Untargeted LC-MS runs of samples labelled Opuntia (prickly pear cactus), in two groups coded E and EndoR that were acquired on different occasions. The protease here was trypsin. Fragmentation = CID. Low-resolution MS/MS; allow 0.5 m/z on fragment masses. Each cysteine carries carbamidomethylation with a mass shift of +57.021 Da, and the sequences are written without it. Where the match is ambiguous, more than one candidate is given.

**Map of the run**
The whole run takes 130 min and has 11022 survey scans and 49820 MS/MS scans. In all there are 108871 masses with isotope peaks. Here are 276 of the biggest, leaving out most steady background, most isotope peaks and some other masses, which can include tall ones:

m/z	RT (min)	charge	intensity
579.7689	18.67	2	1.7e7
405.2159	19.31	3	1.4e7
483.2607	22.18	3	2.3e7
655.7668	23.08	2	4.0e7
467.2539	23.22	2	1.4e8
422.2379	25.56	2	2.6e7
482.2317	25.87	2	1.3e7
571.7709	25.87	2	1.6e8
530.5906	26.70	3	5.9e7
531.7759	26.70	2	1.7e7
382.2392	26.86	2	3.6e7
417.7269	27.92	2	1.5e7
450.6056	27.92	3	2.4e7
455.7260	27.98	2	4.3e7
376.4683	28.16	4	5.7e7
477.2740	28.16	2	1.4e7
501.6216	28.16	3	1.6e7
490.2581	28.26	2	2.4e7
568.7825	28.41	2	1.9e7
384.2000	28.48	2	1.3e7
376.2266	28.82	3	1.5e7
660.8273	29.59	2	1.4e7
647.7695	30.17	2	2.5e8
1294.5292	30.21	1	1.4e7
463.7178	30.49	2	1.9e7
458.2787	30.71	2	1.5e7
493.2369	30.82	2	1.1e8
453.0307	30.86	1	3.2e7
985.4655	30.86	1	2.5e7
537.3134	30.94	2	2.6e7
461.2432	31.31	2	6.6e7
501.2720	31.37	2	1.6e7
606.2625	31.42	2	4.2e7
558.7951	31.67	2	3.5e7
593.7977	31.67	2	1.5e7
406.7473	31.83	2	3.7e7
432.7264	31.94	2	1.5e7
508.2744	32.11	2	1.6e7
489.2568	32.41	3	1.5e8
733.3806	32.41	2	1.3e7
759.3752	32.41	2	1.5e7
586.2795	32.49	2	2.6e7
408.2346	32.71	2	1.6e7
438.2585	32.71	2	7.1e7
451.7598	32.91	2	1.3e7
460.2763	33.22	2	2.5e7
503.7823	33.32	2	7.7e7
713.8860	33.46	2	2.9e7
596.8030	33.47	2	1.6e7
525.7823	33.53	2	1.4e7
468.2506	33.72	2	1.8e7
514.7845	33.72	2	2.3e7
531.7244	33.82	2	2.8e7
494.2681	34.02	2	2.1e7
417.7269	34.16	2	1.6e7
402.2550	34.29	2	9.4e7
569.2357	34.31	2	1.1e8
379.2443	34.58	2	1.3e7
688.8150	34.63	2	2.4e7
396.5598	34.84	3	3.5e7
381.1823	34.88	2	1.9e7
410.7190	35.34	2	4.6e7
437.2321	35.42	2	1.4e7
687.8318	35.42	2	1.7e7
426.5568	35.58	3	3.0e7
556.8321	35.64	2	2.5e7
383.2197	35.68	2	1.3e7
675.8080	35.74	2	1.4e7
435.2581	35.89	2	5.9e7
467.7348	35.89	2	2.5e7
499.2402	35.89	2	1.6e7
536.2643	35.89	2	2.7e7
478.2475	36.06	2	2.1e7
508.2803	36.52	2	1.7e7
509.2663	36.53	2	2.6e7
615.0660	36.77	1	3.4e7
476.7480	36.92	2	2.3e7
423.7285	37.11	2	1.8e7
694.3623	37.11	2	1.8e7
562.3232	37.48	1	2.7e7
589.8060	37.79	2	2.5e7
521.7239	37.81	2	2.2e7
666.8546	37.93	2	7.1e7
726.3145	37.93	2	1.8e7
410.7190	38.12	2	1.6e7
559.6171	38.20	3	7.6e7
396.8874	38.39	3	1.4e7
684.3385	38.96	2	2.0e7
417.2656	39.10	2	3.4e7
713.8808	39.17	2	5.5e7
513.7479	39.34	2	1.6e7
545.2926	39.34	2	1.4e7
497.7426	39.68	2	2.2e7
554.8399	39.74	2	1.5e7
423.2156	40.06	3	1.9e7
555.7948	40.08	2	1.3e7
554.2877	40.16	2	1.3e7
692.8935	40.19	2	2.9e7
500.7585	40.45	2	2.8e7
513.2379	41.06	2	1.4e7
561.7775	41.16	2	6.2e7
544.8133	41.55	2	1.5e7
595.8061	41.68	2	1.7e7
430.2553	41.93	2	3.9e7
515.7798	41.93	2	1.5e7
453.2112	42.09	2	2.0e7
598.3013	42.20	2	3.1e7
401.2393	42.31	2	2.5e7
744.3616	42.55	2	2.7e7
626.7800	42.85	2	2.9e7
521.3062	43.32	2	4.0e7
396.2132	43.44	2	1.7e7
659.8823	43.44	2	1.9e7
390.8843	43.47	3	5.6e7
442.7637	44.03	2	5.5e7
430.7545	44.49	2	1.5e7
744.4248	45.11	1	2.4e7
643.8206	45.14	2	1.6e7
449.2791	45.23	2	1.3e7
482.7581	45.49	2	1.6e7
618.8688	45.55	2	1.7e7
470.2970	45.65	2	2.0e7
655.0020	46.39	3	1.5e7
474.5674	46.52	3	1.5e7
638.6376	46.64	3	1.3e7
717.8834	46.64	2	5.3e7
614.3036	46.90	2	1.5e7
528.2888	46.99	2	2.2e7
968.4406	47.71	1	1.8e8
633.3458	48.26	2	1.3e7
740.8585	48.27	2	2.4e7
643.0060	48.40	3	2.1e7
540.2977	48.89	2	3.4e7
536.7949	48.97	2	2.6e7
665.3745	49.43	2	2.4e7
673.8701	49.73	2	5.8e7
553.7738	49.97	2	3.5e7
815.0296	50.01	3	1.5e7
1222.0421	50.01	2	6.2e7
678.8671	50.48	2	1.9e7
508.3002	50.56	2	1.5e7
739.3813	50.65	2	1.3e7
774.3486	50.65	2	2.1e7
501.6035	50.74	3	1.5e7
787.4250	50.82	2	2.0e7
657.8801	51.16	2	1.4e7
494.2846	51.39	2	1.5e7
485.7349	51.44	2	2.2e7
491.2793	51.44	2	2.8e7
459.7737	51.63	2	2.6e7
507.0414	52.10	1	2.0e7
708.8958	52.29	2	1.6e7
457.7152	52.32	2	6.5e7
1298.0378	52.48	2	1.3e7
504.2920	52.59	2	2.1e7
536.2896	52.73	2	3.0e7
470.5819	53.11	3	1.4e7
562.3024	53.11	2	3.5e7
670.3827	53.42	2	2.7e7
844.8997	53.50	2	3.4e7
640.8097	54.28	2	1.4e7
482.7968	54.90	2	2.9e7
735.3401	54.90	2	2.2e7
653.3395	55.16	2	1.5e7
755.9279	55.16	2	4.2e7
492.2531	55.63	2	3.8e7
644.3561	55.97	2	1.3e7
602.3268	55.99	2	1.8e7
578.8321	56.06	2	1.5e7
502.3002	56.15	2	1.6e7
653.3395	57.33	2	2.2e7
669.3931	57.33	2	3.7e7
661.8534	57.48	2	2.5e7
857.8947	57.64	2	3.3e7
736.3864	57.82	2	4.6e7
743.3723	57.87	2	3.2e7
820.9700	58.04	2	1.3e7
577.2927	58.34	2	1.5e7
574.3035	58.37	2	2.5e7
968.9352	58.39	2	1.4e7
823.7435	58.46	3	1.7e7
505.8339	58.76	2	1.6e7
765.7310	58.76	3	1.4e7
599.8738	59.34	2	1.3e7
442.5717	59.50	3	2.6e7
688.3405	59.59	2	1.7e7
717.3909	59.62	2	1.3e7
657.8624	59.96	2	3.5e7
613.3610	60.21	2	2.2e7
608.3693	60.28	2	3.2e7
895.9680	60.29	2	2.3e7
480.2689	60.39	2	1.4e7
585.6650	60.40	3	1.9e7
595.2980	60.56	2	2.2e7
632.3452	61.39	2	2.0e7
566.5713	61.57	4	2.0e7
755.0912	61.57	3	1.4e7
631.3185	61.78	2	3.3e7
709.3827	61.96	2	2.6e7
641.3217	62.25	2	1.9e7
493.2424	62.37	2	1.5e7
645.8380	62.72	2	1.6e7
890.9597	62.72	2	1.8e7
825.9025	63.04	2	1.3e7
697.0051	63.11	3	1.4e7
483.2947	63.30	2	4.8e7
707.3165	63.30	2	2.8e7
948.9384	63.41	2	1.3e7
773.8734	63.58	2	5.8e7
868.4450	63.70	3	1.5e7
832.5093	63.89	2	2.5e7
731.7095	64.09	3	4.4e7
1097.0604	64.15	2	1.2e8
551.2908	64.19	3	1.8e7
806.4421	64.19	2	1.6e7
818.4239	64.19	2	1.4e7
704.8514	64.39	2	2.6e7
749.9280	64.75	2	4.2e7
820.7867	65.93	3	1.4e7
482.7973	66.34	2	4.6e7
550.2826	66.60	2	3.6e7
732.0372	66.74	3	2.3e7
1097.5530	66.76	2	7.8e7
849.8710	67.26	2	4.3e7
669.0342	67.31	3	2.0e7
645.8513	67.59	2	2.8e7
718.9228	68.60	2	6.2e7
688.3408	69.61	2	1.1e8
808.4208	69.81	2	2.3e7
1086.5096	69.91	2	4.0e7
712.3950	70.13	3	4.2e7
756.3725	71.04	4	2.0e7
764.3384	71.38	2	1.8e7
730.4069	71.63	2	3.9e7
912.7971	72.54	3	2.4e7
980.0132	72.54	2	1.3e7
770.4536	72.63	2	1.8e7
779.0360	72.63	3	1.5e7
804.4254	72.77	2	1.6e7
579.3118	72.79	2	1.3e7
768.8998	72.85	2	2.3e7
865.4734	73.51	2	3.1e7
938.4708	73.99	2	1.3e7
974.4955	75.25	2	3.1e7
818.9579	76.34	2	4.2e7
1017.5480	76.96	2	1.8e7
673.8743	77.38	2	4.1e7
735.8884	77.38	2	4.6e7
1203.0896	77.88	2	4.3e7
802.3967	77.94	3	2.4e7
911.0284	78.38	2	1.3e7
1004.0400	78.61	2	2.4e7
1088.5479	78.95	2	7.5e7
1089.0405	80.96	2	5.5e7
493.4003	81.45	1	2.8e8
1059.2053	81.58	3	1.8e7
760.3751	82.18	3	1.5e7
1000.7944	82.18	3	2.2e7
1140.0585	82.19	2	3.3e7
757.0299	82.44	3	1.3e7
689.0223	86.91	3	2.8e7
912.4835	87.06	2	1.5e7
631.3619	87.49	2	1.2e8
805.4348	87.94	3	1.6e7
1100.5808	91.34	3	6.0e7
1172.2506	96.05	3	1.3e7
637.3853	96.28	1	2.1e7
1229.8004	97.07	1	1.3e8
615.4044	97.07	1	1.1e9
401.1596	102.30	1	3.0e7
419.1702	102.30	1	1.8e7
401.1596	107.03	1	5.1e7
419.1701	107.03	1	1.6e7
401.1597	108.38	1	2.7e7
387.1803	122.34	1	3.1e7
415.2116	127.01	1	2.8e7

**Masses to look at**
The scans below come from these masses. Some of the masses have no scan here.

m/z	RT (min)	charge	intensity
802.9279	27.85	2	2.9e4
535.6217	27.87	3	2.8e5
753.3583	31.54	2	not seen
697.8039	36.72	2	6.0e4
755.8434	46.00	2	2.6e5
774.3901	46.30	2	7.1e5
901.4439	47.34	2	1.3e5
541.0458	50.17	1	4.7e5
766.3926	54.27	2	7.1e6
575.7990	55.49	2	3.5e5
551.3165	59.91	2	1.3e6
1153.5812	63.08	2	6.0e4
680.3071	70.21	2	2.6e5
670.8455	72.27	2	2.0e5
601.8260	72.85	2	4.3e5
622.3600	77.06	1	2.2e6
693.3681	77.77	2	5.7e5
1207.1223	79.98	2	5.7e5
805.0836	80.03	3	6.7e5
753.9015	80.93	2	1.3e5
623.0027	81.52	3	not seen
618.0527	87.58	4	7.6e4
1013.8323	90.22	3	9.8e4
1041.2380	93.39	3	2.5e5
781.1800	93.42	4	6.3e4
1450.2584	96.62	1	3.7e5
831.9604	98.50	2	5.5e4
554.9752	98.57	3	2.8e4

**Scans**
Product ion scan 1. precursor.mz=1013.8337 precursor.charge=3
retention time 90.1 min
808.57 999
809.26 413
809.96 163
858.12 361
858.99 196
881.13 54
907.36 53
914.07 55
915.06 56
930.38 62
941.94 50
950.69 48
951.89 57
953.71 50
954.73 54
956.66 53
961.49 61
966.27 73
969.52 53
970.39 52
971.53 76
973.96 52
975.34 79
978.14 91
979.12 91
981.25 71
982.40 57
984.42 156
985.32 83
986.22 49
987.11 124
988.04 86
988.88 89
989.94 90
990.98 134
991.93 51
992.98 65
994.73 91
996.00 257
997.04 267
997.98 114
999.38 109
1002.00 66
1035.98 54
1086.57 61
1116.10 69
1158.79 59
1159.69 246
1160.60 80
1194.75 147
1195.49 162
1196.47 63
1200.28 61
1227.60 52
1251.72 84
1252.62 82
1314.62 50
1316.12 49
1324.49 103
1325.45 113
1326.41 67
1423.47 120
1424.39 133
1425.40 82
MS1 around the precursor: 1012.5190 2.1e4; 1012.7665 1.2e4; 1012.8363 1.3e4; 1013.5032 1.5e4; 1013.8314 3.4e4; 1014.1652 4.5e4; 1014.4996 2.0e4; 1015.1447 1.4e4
Suggested sequence: DGMSFLASCQNLVPRPWVIDDLETFK isolated at M+1 [40%]; DGMSFLASCQN[+0.9840]LVPRPWVIDDLETFK [10%]; DGMSFLASCQ[+0.9840]NLVPRPWVIDDLETFK [10%]
Peak assignments for the leading candidate: 808.57 [y13^2+] | 858.12 [y14^2+] | 1194.75 [y20^2+] | 809.26 [b8] | 1324.49 [b12] | 1423.47 [b13] | 1086.57 [b19^2+] | 1424.39 [b13 13C]

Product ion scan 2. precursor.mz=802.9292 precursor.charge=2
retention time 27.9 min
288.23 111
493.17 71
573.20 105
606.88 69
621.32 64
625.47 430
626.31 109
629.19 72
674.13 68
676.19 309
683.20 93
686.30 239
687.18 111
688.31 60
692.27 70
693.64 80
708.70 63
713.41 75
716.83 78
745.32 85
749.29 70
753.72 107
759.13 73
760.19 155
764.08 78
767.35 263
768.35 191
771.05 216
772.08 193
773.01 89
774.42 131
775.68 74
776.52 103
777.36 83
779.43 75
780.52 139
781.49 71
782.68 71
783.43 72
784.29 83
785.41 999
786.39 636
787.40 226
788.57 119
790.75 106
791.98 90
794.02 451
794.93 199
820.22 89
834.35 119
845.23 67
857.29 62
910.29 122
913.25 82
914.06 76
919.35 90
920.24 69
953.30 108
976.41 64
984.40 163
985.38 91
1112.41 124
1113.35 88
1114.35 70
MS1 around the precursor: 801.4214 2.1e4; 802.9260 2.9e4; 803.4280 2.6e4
Suggested sequence: ELIHQAQVGGPSAAAR [90%]
Peak assignments: 629.19 [y7] | 686.30 [y8] | 785.41 [y9] | 913.25 [y10] | 984.40 [y11] | 1112.41 [y12] | 625.47 [y13^2+] | 493.17 [b4] | 621.32 [b5] | 692.27 [b6] | 820.22 [b7] | 919.35 [b8] | 976.41 [b9] | 767.35 [y9-H2O] | 674.13 [b6-H2O] | 794.02 [precursor-H2O^2+] | 687.18 [y8 13C] | 786.39 [y9 13C] | 985.38 [y11 13C] | 1113.35 [y12 13C]

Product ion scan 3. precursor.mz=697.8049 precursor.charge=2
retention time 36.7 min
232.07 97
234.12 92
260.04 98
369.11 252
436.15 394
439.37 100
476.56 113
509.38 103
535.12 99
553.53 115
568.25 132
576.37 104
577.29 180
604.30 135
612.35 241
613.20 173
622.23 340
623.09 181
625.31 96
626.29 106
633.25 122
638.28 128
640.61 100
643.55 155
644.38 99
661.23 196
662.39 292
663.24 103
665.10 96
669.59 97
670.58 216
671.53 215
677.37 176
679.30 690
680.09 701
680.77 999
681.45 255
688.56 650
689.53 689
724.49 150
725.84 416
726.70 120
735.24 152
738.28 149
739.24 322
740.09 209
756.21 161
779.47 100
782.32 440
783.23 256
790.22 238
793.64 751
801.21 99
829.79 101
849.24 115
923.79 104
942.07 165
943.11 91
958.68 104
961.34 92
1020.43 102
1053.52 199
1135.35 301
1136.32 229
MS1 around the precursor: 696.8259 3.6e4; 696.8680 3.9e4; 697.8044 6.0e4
Suggested sequence: CVDGNNLWSDSK [95%]
Peak assignments: 234.12 [y2] | 436.15 [y4] | 622.23 [y5] | 735.24 [y6] | 849.24 [y7] | 1020.43 [y9] | 1135.35 [y10] | 568.25 [y10^2+] | 260.04 [b2] | 604.30 [y5-H2O] | 756.21 [b7-NH3] | 232.07 [a2] | 688.56 [precursor-H2O^2+] | 623.09 [y5 13C] | 1136.32 [y10 13C]

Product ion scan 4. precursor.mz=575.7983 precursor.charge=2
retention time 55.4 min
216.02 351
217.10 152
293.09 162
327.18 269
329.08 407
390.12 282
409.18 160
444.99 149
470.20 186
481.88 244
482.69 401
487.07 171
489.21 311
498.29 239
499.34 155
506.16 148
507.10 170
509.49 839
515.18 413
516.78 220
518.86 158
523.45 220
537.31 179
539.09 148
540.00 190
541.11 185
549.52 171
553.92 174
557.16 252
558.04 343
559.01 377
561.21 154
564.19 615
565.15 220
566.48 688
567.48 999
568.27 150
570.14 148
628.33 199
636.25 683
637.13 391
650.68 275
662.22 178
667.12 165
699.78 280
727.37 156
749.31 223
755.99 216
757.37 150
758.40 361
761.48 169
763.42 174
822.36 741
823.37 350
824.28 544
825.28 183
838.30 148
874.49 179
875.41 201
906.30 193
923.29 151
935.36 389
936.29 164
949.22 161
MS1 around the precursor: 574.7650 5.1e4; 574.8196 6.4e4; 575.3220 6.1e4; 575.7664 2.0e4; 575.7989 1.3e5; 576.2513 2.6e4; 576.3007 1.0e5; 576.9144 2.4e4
Suggested sequence: TNLWFVGEGK [90%]; TNLWFIGDGK [10%]
Peak assignments for the leading candidate: 390.12 [y4] | 489.21 [y5] | 636.25 [y6] | 822.36 [y7] | 935.36 [y8] | 216.02 [b2] | 329.08 [b3] | 515.18 [b4] | 662.22 [b5] | 566.48 [precursor-H2O^2+] | 823.37 [y7 13C] | 936.29 [y8 13C]

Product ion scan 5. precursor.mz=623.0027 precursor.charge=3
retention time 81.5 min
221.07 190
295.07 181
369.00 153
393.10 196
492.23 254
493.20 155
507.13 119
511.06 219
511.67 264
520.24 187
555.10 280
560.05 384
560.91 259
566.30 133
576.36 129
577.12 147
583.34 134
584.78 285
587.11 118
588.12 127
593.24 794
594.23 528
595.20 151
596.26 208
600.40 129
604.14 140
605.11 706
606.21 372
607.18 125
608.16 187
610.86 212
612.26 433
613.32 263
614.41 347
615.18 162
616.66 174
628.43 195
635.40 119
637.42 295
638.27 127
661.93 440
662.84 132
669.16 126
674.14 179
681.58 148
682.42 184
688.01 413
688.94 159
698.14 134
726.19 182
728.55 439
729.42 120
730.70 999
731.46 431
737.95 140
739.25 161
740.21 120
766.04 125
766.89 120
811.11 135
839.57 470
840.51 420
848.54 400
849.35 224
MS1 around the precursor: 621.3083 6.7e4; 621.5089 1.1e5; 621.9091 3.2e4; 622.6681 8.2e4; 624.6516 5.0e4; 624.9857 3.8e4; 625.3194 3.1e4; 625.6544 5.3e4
Suggested sequence: AVFALEALSHSFTVFAR isolated at M+1 [99%]
Peak assignments: 393.10 [y3] | 492.23 [y4] | 593.24 [y5] | 848.54 [y15^2+] | 520.24 [b10^2+] | 637.42 [b12^2+] | 688.01 [b13^2+] | 811.11 [b15^2+] | 576.36 [y5-NH3] | 728.55 [b14-H2O^2+]

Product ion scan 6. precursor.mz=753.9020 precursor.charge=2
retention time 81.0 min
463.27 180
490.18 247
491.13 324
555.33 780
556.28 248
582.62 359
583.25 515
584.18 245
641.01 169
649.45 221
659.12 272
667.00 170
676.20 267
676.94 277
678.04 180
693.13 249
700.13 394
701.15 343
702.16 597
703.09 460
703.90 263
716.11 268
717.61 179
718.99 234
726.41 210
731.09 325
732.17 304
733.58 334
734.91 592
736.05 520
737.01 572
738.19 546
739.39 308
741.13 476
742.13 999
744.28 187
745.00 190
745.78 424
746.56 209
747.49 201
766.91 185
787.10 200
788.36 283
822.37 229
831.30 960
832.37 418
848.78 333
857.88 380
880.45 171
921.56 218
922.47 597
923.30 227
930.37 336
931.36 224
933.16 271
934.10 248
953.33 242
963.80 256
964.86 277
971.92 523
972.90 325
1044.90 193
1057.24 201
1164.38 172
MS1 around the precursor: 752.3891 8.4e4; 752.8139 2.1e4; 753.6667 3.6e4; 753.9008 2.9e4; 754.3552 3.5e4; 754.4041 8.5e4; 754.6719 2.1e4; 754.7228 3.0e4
Suggested sequence: FDLSNVEFPLGLR [75%]
Peak assignments: 555.33 [y5] | 702.16 [y6] | 831.30 [y7] | 930.37 [y8] | 463.27 [b4] | 676.20 [b6] | 659.12 [b6-NH3] | 745.00 [precursor-H2O^2+] | 556.28 [y5 13C] | 832.37 [y7 13C] | 931.36 [y8 13C]

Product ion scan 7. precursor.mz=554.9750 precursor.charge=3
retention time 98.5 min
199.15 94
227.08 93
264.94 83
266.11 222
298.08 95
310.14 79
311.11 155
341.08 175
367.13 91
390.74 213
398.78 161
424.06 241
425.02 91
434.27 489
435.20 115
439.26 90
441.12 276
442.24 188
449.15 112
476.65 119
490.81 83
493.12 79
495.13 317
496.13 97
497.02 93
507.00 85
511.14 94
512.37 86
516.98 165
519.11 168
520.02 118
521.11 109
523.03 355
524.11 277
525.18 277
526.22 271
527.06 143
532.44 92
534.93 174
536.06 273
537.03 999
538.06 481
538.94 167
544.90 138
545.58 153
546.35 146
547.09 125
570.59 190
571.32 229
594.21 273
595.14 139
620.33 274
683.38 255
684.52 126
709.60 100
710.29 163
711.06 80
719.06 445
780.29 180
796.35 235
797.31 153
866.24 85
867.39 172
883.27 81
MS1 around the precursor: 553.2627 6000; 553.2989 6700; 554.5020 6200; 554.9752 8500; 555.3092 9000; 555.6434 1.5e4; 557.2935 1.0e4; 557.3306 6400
Suggested sequence: LILDDLLSWAVNYK [99%]
Peak assignments: 310.14 [y2] | 424.06 [y3] | 523.03 [y4] | 594.21 [y5] | 780.29 [y6] | 867.39 [y7] | 434.27 [y7^2+] | 490.81 [y8^2+] | 719.06 [y12^2+] | 227.08 [b2] | 683.38 [b6] | 796.35 [b7] | 398.78 [b7^2+] | 883.27 [b8] | 620.33 [b11^2+] | 199.15 [a2] | 425.02 [y3 13C] | 595.14 [y5 13C] | 684.52 [b6 13C] | 797.31 [b7 13C]

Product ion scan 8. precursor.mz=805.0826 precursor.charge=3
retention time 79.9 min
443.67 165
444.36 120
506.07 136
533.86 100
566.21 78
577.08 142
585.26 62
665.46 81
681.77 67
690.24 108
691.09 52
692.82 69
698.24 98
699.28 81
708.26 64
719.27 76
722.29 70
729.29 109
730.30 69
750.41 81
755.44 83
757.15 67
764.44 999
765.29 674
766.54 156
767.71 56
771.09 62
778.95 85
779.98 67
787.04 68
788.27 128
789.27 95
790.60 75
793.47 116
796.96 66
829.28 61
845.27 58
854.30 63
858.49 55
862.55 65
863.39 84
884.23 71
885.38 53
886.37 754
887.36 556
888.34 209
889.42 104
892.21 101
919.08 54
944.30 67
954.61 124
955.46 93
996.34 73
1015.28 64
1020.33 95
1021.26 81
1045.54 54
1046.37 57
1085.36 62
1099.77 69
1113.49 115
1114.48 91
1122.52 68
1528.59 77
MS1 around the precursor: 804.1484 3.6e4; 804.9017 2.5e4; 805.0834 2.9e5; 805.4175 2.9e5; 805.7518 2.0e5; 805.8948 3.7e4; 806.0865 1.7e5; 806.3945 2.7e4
Suggested sequence: AVGEDILDATVSENLPVLATEEK [99%]
Peak assignments: 506.07 [y4] | 577.08 [y5] | 690.24 [y6] | 886.37 [y8] | 443.67 [y8^2+] | 1113.49 [y10] | 665.46 [y12^2+] | 858.49 [y16^2+] | 585.26 [b6] | 698.24 [b7] | 884.23 [b9] | 764.44 [b15^2+] | 862.55 [b17^2+] | 919.08 [b18^2+] | 954.61 [b19^2+] | 533.86 [b11-H2O^2+] | 755.44 [b15-H2O^2+] | 691.09 [y6 13C] | 1114.48 [y10 13C]

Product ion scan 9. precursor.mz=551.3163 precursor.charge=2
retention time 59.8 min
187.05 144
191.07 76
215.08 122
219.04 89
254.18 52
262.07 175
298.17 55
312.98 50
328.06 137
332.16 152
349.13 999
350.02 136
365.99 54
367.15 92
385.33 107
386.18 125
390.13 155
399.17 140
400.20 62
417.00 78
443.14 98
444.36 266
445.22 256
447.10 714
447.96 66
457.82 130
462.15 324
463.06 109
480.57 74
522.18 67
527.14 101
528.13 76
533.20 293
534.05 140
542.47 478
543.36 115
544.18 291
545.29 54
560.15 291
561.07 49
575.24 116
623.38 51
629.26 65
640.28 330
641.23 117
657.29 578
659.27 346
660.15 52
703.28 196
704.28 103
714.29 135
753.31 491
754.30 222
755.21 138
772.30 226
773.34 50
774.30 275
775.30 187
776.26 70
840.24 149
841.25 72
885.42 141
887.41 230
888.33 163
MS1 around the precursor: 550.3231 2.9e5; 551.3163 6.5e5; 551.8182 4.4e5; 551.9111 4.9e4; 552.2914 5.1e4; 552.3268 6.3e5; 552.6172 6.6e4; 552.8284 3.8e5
Suggested sequence: DVIAQIISSR [99%]
Peak assignments: 262.07 [y2] | 349.13 [y3] | 462.15 [y4] | 575.24 [y5] | 703.28 [y6] | 774.30 [y7] | 887.41 [y8] | 444.36 [y8^2+] | 215.08 [b2] | 328.06 [b3] | 399.17 [b4] | 527.14 [b5] | 640.28 [b6] | 753.31 [b7] | 840.24 [b8] | 187.05 [a2] | 542.47 [precursor-H2O^2+] | 350.02 [y3 13C] | 463.06 [y4 13C] | 641.23 [b6 13C] | 704.28 [y6 13C] | 754.30 [b7 13C] | 841.25 [b8 13C] | 888.33 [y8 13C]

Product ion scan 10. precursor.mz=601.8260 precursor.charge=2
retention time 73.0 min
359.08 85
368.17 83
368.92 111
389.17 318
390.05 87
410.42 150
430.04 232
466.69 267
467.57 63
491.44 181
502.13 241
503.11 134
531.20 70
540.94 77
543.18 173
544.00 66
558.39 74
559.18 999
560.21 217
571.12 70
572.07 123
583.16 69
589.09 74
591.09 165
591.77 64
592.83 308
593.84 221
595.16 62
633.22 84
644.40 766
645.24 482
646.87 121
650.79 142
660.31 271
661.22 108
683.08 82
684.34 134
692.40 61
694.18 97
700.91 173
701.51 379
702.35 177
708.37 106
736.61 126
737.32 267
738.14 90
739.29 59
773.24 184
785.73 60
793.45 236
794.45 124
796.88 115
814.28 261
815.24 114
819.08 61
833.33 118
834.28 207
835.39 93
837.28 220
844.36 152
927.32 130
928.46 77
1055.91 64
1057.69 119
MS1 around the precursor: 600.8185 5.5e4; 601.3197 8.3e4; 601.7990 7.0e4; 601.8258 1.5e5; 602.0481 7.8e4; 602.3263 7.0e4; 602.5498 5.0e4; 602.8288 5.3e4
Suggested sequence: [+42.0106]-ANMALTGILEK [99%]
Peak assignments: 389.17 [y3] | 502.13 [y4] | 559.18 [y5] | 660.31 [y6] | 773.24 [y7] | 844.36 [y8] | 359.08 [b3] | 430.04 [b4] | 543.18 [b5] | 644.40 [b6] | 814.28 [b8] | 927.32 [b9] | 592.83 [precursor-H2O^2+] | 390.05 [y3 13C] | 544.00 [b5 13C] | 560.21 [y5 13C] | 661.22 [y6 13C] | 815.24 [b8 13C] | 928.46 [b9 13C]

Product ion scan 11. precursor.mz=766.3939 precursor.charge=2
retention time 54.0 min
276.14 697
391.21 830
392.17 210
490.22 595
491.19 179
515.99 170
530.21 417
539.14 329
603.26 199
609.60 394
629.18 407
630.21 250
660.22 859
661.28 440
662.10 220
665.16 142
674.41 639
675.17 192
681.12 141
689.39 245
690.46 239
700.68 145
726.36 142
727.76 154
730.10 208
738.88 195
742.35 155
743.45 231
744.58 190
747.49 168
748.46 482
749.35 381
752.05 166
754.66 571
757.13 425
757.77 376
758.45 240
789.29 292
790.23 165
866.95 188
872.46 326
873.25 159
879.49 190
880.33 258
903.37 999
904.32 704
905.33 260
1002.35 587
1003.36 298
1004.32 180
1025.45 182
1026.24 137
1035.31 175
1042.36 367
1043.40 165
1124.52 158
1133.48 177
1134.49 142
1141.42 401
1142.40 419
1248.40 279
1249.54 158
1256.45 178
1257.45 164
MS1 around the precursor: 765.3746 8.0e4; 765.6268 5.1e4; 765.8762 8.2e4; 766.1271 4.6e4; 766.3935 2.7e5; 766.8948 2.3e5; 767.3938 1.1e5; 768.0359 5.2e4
Suggested sequence: IAVDMVNEGIVDTR [99%]
Peak assignments: 276.14 [y2] | 391.21 [y3] | 490.22 [y4] | 603.26 [y5] | 660.22 [y6] | 789.29 [y7] | 903.37 [y8] | 1002.35 [y9] | 1133.48 [y10] | 1248.40 [y11] | 674.41 [y12^2+] | 530.21 [b5] | 629.18 [b6] | 743.45 [b7] | 872.46 [b8] | 1042.36 [b10] | 1141.42 [b11] | 1256.45 [b12] | 726.36 [b7-NH3] | 1025.45 [b10-NH3] | 1124.52 [b11-NH3] | 757.13 [precursor-H2O^2+] | 392.17 [y3 13C] | 491.19 [y4 13C] | 661.28 [y6 13C] | 790.23 [y7 13C] | 904.32 [y8 13C] | 1003.36 [y9 13C] | 1043.40 [b10 13C] | 1134.49 [y10 13C] | 1249.54 [y11 13C] | 1257.45 [b12 13C]

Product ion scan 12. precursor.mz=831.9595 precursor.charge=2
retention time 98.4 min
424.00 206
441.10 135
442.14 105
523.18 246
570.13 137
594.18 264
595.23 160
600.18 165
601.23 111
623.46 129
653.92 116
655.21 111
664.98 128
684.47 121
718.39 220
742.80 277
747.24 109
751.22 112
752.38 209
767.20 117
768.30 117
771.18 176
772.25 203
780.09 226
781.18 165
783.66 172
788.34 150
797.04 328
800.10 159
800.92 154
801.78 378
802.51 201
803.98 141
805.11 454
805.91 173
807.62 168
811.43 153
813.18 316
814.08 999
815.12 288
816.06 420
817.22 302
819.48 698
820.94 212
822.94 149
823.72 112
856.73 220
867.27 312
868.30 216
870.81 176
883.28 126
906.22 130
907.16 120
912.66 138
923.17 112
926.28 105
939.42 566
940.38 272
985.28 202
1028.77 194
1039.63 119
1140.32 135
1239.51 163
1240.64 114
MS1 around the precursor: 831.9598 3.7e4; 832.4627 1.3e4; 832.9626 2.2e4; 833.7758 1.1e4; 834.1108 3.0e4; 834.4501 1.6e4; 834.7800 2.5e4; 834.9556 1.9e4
The same neutral mass as scan 7, at another charge and at about the same time. Recurring here: that scan's b8, y3, y4, y5 and y7.
Suggested sequence: LILDDLLSWAVNYK [90%]
Peak assignments: 424.00 [y3] | 523.18 [y4] | 594.18 [y5] | 867.27 [y7] | 570.13 [b5] | 883.28 [b8] | 1239.51 [b11] | 655.21 [a6] | 822.94 [precursor-H2O^2+] | 868.30 [y7 13C] | 1240.64 [b11 13C]

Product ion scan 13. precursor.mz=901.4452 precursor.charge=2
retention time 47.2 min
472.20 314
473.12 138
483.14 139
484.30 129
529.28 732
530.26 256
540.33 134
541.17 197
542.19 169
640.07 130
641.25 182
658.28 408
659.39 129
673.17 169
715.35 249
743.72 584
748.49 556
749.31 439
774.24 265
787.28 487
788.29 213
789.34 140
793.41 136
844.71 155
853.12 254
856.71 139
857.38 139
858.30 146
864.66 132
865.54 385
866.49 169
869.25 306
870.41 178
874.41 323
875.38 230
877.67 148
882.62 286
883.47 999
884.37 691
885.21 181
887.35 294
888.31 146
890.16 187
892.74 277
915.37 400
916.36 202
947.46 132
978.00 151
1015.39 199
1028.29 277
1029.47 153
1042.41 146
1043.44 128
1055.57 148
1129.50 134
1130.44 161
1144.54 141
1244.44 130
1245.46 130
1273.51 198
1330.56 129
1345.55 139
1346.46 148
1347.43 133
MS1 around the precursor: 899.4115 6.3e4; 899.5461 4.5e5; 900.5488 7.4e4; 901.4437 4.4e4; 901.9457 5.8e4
Suggested sequence: IEDVTDTLQEEGPVTR [99%]
Peak assignments: 472.20 [y4] | 529.28 [y5] | 658.28 [y6] | 787.28 [y7] | 915.37 [y8] | 1129.50 [y10] | 1244.44 [y11] | 1345.55 [y12] | 673.17 [b6] | 774.24 [b7] | 887.35 [b8] | 1015.39 [b9] | 1144.54 [b10] | 1273.51 [b11] | 1330.56 [b12] | 641.25 [y6-NH3] | 869.25 [b8-H2O] | 530.26 [y5 13C] | 659.39 [y6 13C] | 788.29 [y7 13C] | 870.41 [b8-H2O 13C] | 888.31 [b8 13C] | 916.36 [y8 13C]

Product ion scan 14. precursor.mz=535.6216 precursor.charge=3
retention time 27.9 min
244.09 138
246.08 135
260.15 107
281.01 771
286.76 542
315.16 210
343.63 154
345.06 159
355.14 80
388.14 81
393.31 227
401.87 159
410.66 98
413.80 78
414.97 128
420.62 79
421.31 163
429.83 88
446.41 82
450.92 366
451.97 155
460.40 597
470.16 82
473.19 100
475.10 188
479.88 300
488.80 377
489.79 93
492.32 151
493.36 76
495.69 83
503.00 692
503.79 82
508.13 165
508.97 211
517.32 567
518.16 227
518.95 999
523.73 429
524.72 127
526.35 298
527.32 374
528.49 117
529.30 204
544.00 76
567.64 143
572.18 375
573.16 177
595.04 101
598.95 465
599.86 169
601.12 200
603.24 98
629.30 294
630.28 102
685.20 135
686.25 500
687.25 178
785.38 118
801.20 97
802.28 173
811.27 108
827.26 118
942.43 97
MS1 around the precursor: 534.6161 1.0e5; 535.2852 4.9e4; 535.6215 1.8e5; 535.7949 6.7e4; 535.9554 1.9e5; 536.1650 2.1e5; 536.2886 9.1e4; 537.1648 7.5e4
The same neutral mass as scan 2, in a different charge state and at about the same time. Shared peaks include that scan's y7, y8 and y9.
Suggested sequence: ELIHQAQVGGPSAAAR [99%]
Peak assignments: 246.08 [y2] | 388.14 [y4] | 475.10 [y5] | 572.18 [y6] | 286.76 [y6^2+] | 629.30 [y7] | 686.25 [y8] | 343.63 [y8^2+] | 785.38 [y9] | 393.31 [y9^2+] | 410.66 [b7^2+] | 460.40 [b8^2+] | 488.80 [b9^2+] | 517.32 [b10^2+] | 603.24 [b5-H2O] | 802.28 [b7-H2O] | 479.88 [b9-H2O^2+] | 573.16 [y6 13C] | 630.28 [y7 13C] | 687.25 [y8 13C]

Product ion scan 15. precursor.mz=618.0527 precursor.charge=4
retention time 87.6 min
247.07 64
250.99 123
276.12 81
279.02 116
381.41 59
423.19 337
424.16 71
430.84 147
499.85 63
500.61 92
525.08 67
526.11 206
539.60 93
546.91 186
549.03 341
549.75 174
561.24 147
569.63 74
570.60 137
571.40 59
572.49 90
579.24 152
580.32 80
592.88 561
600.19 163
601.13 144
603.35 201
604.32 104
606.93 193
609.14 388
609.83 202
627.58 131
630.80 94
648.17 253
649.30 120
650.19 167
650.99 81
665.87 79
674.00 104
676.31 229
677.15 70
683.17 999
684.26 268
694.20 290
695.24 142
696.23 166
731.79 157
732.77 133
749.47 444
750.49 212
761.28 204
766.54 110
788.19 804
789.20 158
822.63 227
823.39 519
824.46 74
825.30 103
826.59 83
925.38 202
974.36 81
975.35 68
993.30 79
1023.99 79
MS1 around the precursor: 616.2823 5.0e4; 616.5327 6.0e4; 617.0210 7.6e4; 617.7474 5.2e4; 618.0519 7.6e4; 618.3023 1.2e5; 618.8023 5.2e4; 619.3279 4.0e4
Suggested sequence: RLDGHEYVAVIDEFMDGVFTR [98%]
Peak assignments: 276.12 [y2] | 423.19 [y3] | 694.20 [y6] | 825.30 [y7] | 609.14 [y10^2+] | 627.58 [b11^2+] | 749.47 [b13^2+] | 823.39 [b14^2+] | 549.03 [b14^3+] | 592.88 [b15^3+] | 974.36 [b17^2+] | 650.19 [b17^3+] | 1023.99 [b18^2+] | 683.17 [b18^3+] | 561.24 [b5-H2O or y5-H2O] | 579.24 [y5 or b5] | 695.24 [y6 13C]

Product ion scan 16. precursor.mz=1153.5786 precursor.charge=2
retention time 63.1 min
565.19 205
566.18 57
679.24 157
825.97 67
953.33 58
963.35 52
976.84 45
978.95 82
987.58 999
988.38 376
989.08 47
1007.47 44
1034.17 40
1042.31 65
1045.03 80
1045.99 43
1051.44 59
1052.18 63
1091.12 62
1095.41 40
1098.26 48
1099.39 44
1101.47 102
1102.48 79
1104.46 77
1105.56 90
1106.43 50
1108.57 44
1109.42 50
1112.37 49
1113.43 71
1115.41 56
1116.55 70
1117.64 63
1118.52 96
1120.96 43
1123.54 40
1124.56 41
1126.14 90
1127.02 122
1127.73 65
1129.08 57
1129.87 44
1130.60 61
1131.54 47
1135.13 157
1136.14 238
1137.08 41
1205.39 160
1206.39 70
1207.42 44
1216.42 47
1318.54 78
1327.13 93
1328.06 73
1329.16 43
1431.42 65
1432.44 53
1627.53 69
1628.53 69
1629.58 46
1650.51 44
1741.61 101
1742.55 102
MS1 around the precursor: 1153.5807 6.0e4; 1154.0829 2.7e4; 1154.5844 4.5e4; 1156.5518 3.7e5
Suggested sequence: GFQPGPYQLLGGGANAVNPGYTK [90%]
Peak assignments: 565.19 [y5] | 679.24 [y6] | 963.35 [y9] | 1205.39 [y13] | 1318.54 [y14] | 987.58 [y20^2+] | 1051.44 [y21^2+] | 1101.47 [b10] | 1741.61 [b18] | 1102.48 [b10 13C] | 1206.39 [y13 13C] | 1742.55 [b18 13C]

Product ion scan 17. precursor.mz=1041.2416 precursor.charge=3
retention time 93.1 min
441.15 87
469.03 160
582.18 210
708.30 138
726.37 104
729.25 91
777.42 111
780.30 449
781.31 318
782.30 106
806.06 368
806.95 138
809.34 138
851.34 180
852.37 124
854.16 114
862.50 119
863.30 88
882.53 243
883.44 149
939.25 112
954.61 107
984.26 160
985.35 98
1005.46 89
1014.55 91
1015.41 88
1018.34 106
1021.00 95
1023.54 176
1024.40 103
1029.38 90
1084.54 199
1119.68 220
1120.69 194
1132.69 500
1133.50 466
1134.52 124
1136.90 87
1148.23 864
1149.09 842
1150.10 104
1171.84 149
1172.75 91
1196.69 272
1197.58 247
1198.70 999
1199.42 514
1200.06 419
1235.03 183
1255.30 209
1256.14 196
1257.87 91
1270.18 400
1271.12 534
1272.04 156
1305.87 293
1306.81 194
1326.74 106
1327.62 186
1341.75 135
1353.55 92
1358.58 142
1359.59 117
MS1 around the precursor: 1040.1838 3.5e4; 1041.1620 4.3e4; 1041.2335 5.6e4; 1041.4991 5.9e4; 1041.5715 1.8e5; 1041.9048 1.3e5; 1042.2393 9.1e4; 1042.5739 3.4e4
Suggested sequence: IVDLATLTGACVIALGPSIAGVFTPHDTLAK [99%]
Peak assignments: 882.53 [y8] | 1029.38 [y9] | 777.42 [y15^2+] | 806.06 [y16^2+] | 862.50 [y17^2+] | 954.61 [y19^2+] | 1084.54 [y21^2+] | 1119.68 [y22^2+] | 1148.23 [y23^2+] | 1198.70 [y24^2+] | 1255.30 [y25^2+] | 1305.87 [y26^2+] | 441.15 [b4] | 726.37 [b7] | 1327.62 [b13] | 708.30 [b7-H2O] | 809.34 [b8-H2O] | 883.44 [y8 13C]

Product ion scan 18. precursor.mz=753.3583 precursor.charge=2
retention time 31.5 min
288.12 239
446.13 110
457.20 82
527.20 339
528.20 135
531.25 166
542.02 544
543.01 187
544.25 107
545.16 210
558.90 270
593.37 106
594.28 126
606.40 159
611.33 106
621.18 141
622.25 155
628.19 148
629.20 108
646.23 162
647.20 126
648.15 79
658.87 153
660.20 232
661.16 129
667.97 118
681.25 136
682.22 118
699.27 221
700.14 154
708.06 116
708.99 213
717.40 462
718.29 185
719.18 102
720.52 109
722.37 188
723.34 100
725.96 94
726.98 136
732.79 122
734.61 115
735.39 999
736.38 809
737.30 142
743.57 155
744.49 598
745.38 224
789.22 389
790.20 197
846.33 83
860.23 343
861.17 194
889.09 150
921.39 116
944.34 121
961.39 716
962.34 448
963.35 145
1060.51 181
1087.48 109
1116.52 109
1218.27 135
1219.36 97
Suggested sequence: ATGTDVTAEEQDIR [99%]
Peak assignments: 288.12 [y2] | 531.25 [y4] | 660.20 [y5] | 789.22 [y6] | 860.23 [y7] | 961.39 [y8] | 1060.51 [y9] | 446.13 [b5] | 545.16 [b6] | 646.23 [b7] | 717.40 [b8] | 846.33 [b9] | 944.34 [y8-NH3] | 527.20 [b6-H2O] | 628.19 [b7-H2O] | 699.27 [b8-H2O] | 744.49 [precursor-H2O^2+] | 528.20 [b6-H2O 13C] | 661.16 [y5 13C] | 718.29 [b8 13C] | 790.20 [y6 13C] | 861.17 [y7 13C] | 962.34 [y8 13C]

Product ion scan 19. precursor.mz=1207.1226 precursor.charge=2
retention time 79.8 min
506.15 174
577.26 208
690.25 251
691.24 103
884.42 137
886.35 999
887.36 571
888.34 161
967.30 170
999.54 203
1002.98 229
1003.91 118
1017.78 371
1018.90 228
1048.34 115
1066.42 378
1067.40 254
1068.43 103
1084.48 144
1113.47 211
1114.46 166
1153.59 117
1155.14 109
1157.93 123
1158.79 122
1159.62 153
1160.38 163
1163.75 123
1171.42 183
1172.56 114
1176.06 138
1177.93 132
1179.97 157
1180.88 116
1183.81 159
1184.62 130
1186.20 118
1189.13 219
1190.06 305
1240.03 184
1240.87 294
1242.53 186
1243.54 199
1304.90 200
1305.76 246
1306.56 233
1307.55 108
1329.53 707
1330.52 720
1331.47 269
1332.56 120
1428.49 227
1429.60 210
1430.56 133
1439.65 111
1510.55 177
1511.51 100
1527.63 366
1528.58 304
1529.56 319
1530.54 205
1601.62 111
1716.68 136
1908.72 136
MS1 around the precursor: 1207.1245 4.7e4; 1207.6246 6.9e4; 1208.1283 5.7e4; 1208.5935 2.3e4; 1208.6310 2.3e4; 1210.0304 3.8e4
The same neutral mass as scan 8, at another charge and at about the same time. The peaks in common include that scan's b9, y4, y5, y6, y8 and y10.
Suggested sequence: AVGEDILDATVSENLPVLATEEK [90%]
Peak assignments: 506.15 [y4] | 577.26 [y5] | 690.25 [y6] | 886.35 [y8] | 999.54 [y9] | 1113.47 [y10] | 1242.53 [y11] | 1329.53 [y12] | 1428.49 [y13] | 1529.56 [y14] | 884.42 [b9] | 1084.48 [b11] | 1171.42 [b12] | 1527.63 [b15] | 967.30 [b10-H2O] | 1066.42 [b11-H2O] | 1510.55 [b15-NH3] | 691.24 [y6 13C] | 887.36 [y8 13C] | 1067.40 [b11-H2O 13C] | 1114.46 [y10 13C] | 1172.56 [b12 13C] | 1330.52 [y12 13C] | 1429.60 [y13 13C] | 1511.51 [b15-NH3 13C] | 1528.58 [b15 13C] | 1530.54 [y14 13C]

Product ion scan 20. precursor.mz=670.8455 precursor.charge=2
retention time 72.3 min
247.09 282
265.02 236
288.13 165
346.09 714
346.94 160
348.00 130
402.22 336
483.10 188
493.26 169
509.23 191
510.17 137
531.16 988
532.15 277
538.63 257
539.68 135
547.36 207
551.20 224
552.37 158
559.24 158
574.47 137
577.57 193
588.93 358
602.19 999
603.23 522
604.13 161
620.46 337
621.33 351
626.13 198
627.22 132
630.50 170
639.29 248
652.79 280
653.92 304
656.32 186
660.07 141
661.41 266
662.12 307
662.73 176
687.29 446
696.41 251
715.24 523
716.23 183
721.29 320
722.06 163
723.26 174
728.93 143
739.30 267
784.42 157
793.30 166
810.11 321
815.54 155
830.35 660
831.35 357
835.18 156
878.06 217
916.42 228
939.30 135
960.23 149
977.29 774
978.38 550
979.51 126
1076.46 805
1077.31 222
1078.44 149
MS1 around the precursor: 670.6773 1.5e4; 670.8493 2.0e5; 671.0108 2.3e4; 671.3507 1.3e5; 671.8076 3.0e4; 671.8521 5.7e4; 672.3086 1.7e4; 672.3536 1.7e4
Suggested sequence: YTVFDIAENLR [99%]
Peak assignments: 288.13 [y2] | 402.22 [y3] | 531.16 [y4] | 602.19 [y5] | 715.24 [y6] | 830.35 [y7] | 977.29 [y8] | 1076.46 [y9] | 538.63 [y9^2+] | 265.02 [b2] | 626.13 [b5] | 739.30 [b6] | 810.11 [b7] | 939.30 [b8] | 247.09 [b2-H2O] | 346.09 [b3-H2O] | 493.26 [b4-H2O] | 721.29 [b6-H2O] | 483.10 [a4] | 662.12 [precursor-H2O^2+] | 532.15 [y4 13C] | 603.23 [y5 13C] | 716.23 [y6 13C] | 831.35 [y7 13C] | 978.38 [y8 13C] | 1077.31 [y9 13C]

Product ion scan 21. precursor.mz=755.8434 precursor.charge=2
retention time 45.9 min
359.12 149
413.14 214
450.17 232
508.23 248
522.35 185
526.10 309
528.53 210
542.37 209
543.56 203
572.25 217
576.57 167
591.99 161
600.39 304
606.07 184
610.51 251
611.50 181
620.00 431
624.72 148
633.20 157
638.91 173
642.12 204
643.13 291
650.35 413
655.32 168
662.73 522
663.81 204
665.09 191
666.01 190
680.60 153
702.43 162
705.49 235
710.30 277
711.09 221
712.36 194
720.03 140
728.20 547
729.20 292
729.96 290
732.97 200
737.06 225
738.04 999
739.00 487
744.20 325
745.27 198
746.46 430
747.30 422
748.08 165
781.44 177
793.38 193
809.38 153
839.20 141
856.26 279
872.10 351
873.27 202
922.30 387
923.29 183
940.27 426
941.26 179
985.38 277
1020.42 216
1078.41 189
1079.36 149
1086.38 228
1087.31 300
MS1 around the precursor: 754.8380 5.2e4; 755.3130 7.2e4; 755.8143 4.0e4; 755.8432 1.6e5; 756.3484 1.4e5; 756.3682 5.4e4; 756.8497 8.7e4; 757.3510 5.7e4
Suggested sequence: [-17.0265]-QAELTEQWEHEK [99%]
Peak assignments: 413.14 [y3] | 728.20 [y5] | 856.26 [y6] | 985.38 [y7] | 1086.38 [y8] | 600.39 [y9^2+] | 526.10 [b5] | 655.32 [b6] | 508.23 [b5-H2O] | 746.46 [precursor-H2O^2+] | 729.20 [y5 13C]

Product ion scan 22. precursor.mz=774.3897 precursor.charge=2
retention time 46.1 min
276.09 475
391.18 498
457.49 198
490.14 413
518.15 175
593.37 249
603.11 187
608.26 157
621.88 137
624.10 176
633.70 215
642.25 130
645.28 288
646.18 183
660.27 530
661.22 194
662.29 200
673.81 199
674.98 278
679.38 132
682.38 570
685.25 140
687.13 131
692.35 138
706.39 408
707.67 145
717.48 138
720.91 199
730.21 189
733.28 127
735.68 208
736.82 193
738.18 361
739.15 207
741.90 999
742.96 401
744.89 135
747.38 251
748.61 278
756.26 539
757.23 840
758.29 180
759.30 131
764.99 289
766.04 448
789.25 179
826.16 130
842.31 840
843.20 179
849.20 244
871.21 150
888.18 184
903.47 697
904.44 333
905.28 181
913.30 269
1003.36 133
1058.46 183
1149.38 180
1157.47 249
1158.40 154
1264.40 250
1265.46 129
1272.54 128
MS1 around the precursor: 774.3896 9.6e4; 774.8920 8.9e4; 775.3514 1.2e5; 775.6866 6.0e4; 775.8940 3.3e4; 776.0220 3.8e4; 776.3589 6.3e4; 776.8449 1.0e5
Compared with scan 11, the neutral mass is about 15.99 Da heavier. Recurring here: that scan's y2, y3, y4, y6, y7 and y8. Moved by the same mass: scan 11's b6 to 645.28, b10 to 1058.46, b11 to 1157.47, b12 to 1272.54, y10 to 1149.38.
Suggested sequence: IAVDM[+15.9949]VNEGIVDTR [99%]
Peak assignments: 276.09 [y2] | 391.18 [y3] | 490.14 [y4] | 660.27 [y6] | 789.25 [y7] | 903.47 [y8] | 1149.38 [y10] | 1264.40 [y11] | 682.38 [y12^2+] | 645.28 [b6] | 1058.46 [b10] | 1157.47 [b11] | 1272.54 [b12] | 642.25 [y6-H2O] | 871.21 [b8-NH3] | 518.15 [a5] | 661.22 [y6 13C] | 904.44 [y8 13C] | 1158.40 [b11 13C] | 1265.46 [y11 13C]

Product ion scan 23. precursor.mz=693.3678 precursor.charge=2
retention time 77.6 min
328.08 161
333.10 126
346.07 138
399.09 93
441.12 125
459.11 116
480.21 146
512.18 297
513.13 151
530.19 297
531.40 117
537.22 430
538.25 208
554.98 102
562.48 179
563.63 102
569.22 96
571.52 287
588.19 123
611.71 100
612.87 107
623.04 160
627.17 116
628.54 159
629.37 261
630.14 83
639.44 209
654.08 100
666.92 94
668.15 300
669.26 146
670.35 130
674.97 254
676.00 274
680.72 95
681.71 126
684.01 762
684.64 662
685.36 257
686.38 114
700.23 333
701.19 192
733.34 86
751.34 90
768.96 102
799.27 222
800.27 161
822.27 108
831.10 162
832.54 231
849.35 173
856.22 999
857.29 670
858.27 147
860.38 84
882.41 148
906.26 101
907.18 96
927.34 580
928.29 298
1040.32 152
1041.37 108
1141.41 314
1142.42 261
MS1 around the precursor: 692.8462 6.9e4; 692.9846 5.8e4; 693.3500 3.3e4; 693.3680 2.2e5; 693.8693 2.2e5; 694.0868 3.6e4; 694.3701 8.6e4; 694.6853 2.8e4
Suggested sequence: LMTLAGVYGFWK [99%]
Peak assignments: 333.10 [y2] | 480.21 [y3] | 537.22 [y4] | 700.23 [y5] | 799.27 [y6] | 856.22 [y7] | 927.34 [y8] | 1040.32 [y9] | 1141.41 [y10] | 346.07 [b3] | 459.11 [b4] | 530.19 [b5] | 849.35 [b8] | 328.08 [b3-H2O] | 441.12 [b4-H2O] | 512.18 [b5-H2O] | 569.22 [b6-H2O] | 684.01 [precursor-H2O^2+] | 538.25 [y4 13C] | 701.19 [y5 13C] | 857.29 [y7 13C] | 928.29 [y8 13C] | 1041.37 [y9 13C] | 1142.42 [y10 13C]

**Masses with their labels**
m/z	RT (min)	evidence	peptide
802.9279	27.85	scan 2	ELIHQAQVGGPSAAAR
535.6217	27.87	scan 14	ELIHQAQVGGPSAAAR
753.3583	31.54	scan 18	ATGTDVTAEEQDIR
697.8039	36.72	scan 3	CVDGNNLWSDSK
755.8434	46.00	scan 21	[-17.0265]-QAELTEQWEHEK
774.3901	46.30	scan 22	IAVDM[+15.9949]VNEGIVDTR
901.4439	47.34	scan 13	IEDVTDTLQEEGPVTR
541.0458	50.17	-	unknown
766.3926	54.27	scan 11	IAVDMVNEGIVDTR
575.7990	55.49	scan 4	TNLWFVGEGK
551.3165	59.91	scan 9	DVIAQIISSR
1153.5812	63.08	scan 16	GFQPGPYQLLGGGANAVNPGYTK
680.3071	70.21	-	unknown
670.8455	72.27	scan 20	YTVFDIAENLR
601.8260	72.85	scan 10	[+42.0106]-ANMALTGILEK
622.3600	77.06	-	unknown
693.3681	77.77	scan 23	LMTLAGVYGFWK
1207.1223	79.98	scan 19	AVGEDILDATVSENLPVLATEEK
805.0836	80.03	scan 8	AVGEDILDATVSENLPVLATEEK
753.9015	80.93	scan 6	FDLSNVEFPLGLR (uncertain)
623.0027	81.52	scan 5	AVFALEALSHSFTVFAR isolated at M+1
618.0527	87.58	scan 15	RLDGHEYVAVIDEFMDGVFTR
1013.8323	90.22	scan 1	DGMSFLASCQNLVPRPWVIDDLETFK isolated at M+1 (only a guess)
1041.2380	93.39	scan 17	IVDLATLTGACVIALGPSIAGVFTPHDTLAK
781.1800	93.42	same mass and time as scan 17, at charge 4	IVDLATLTGACVIALGPSIAGVFTPHDTLAK
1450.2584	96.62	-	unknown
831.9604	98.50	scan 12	LILDDLLSWAVNYK
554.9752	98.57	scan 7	LILDDLLSWAVNYK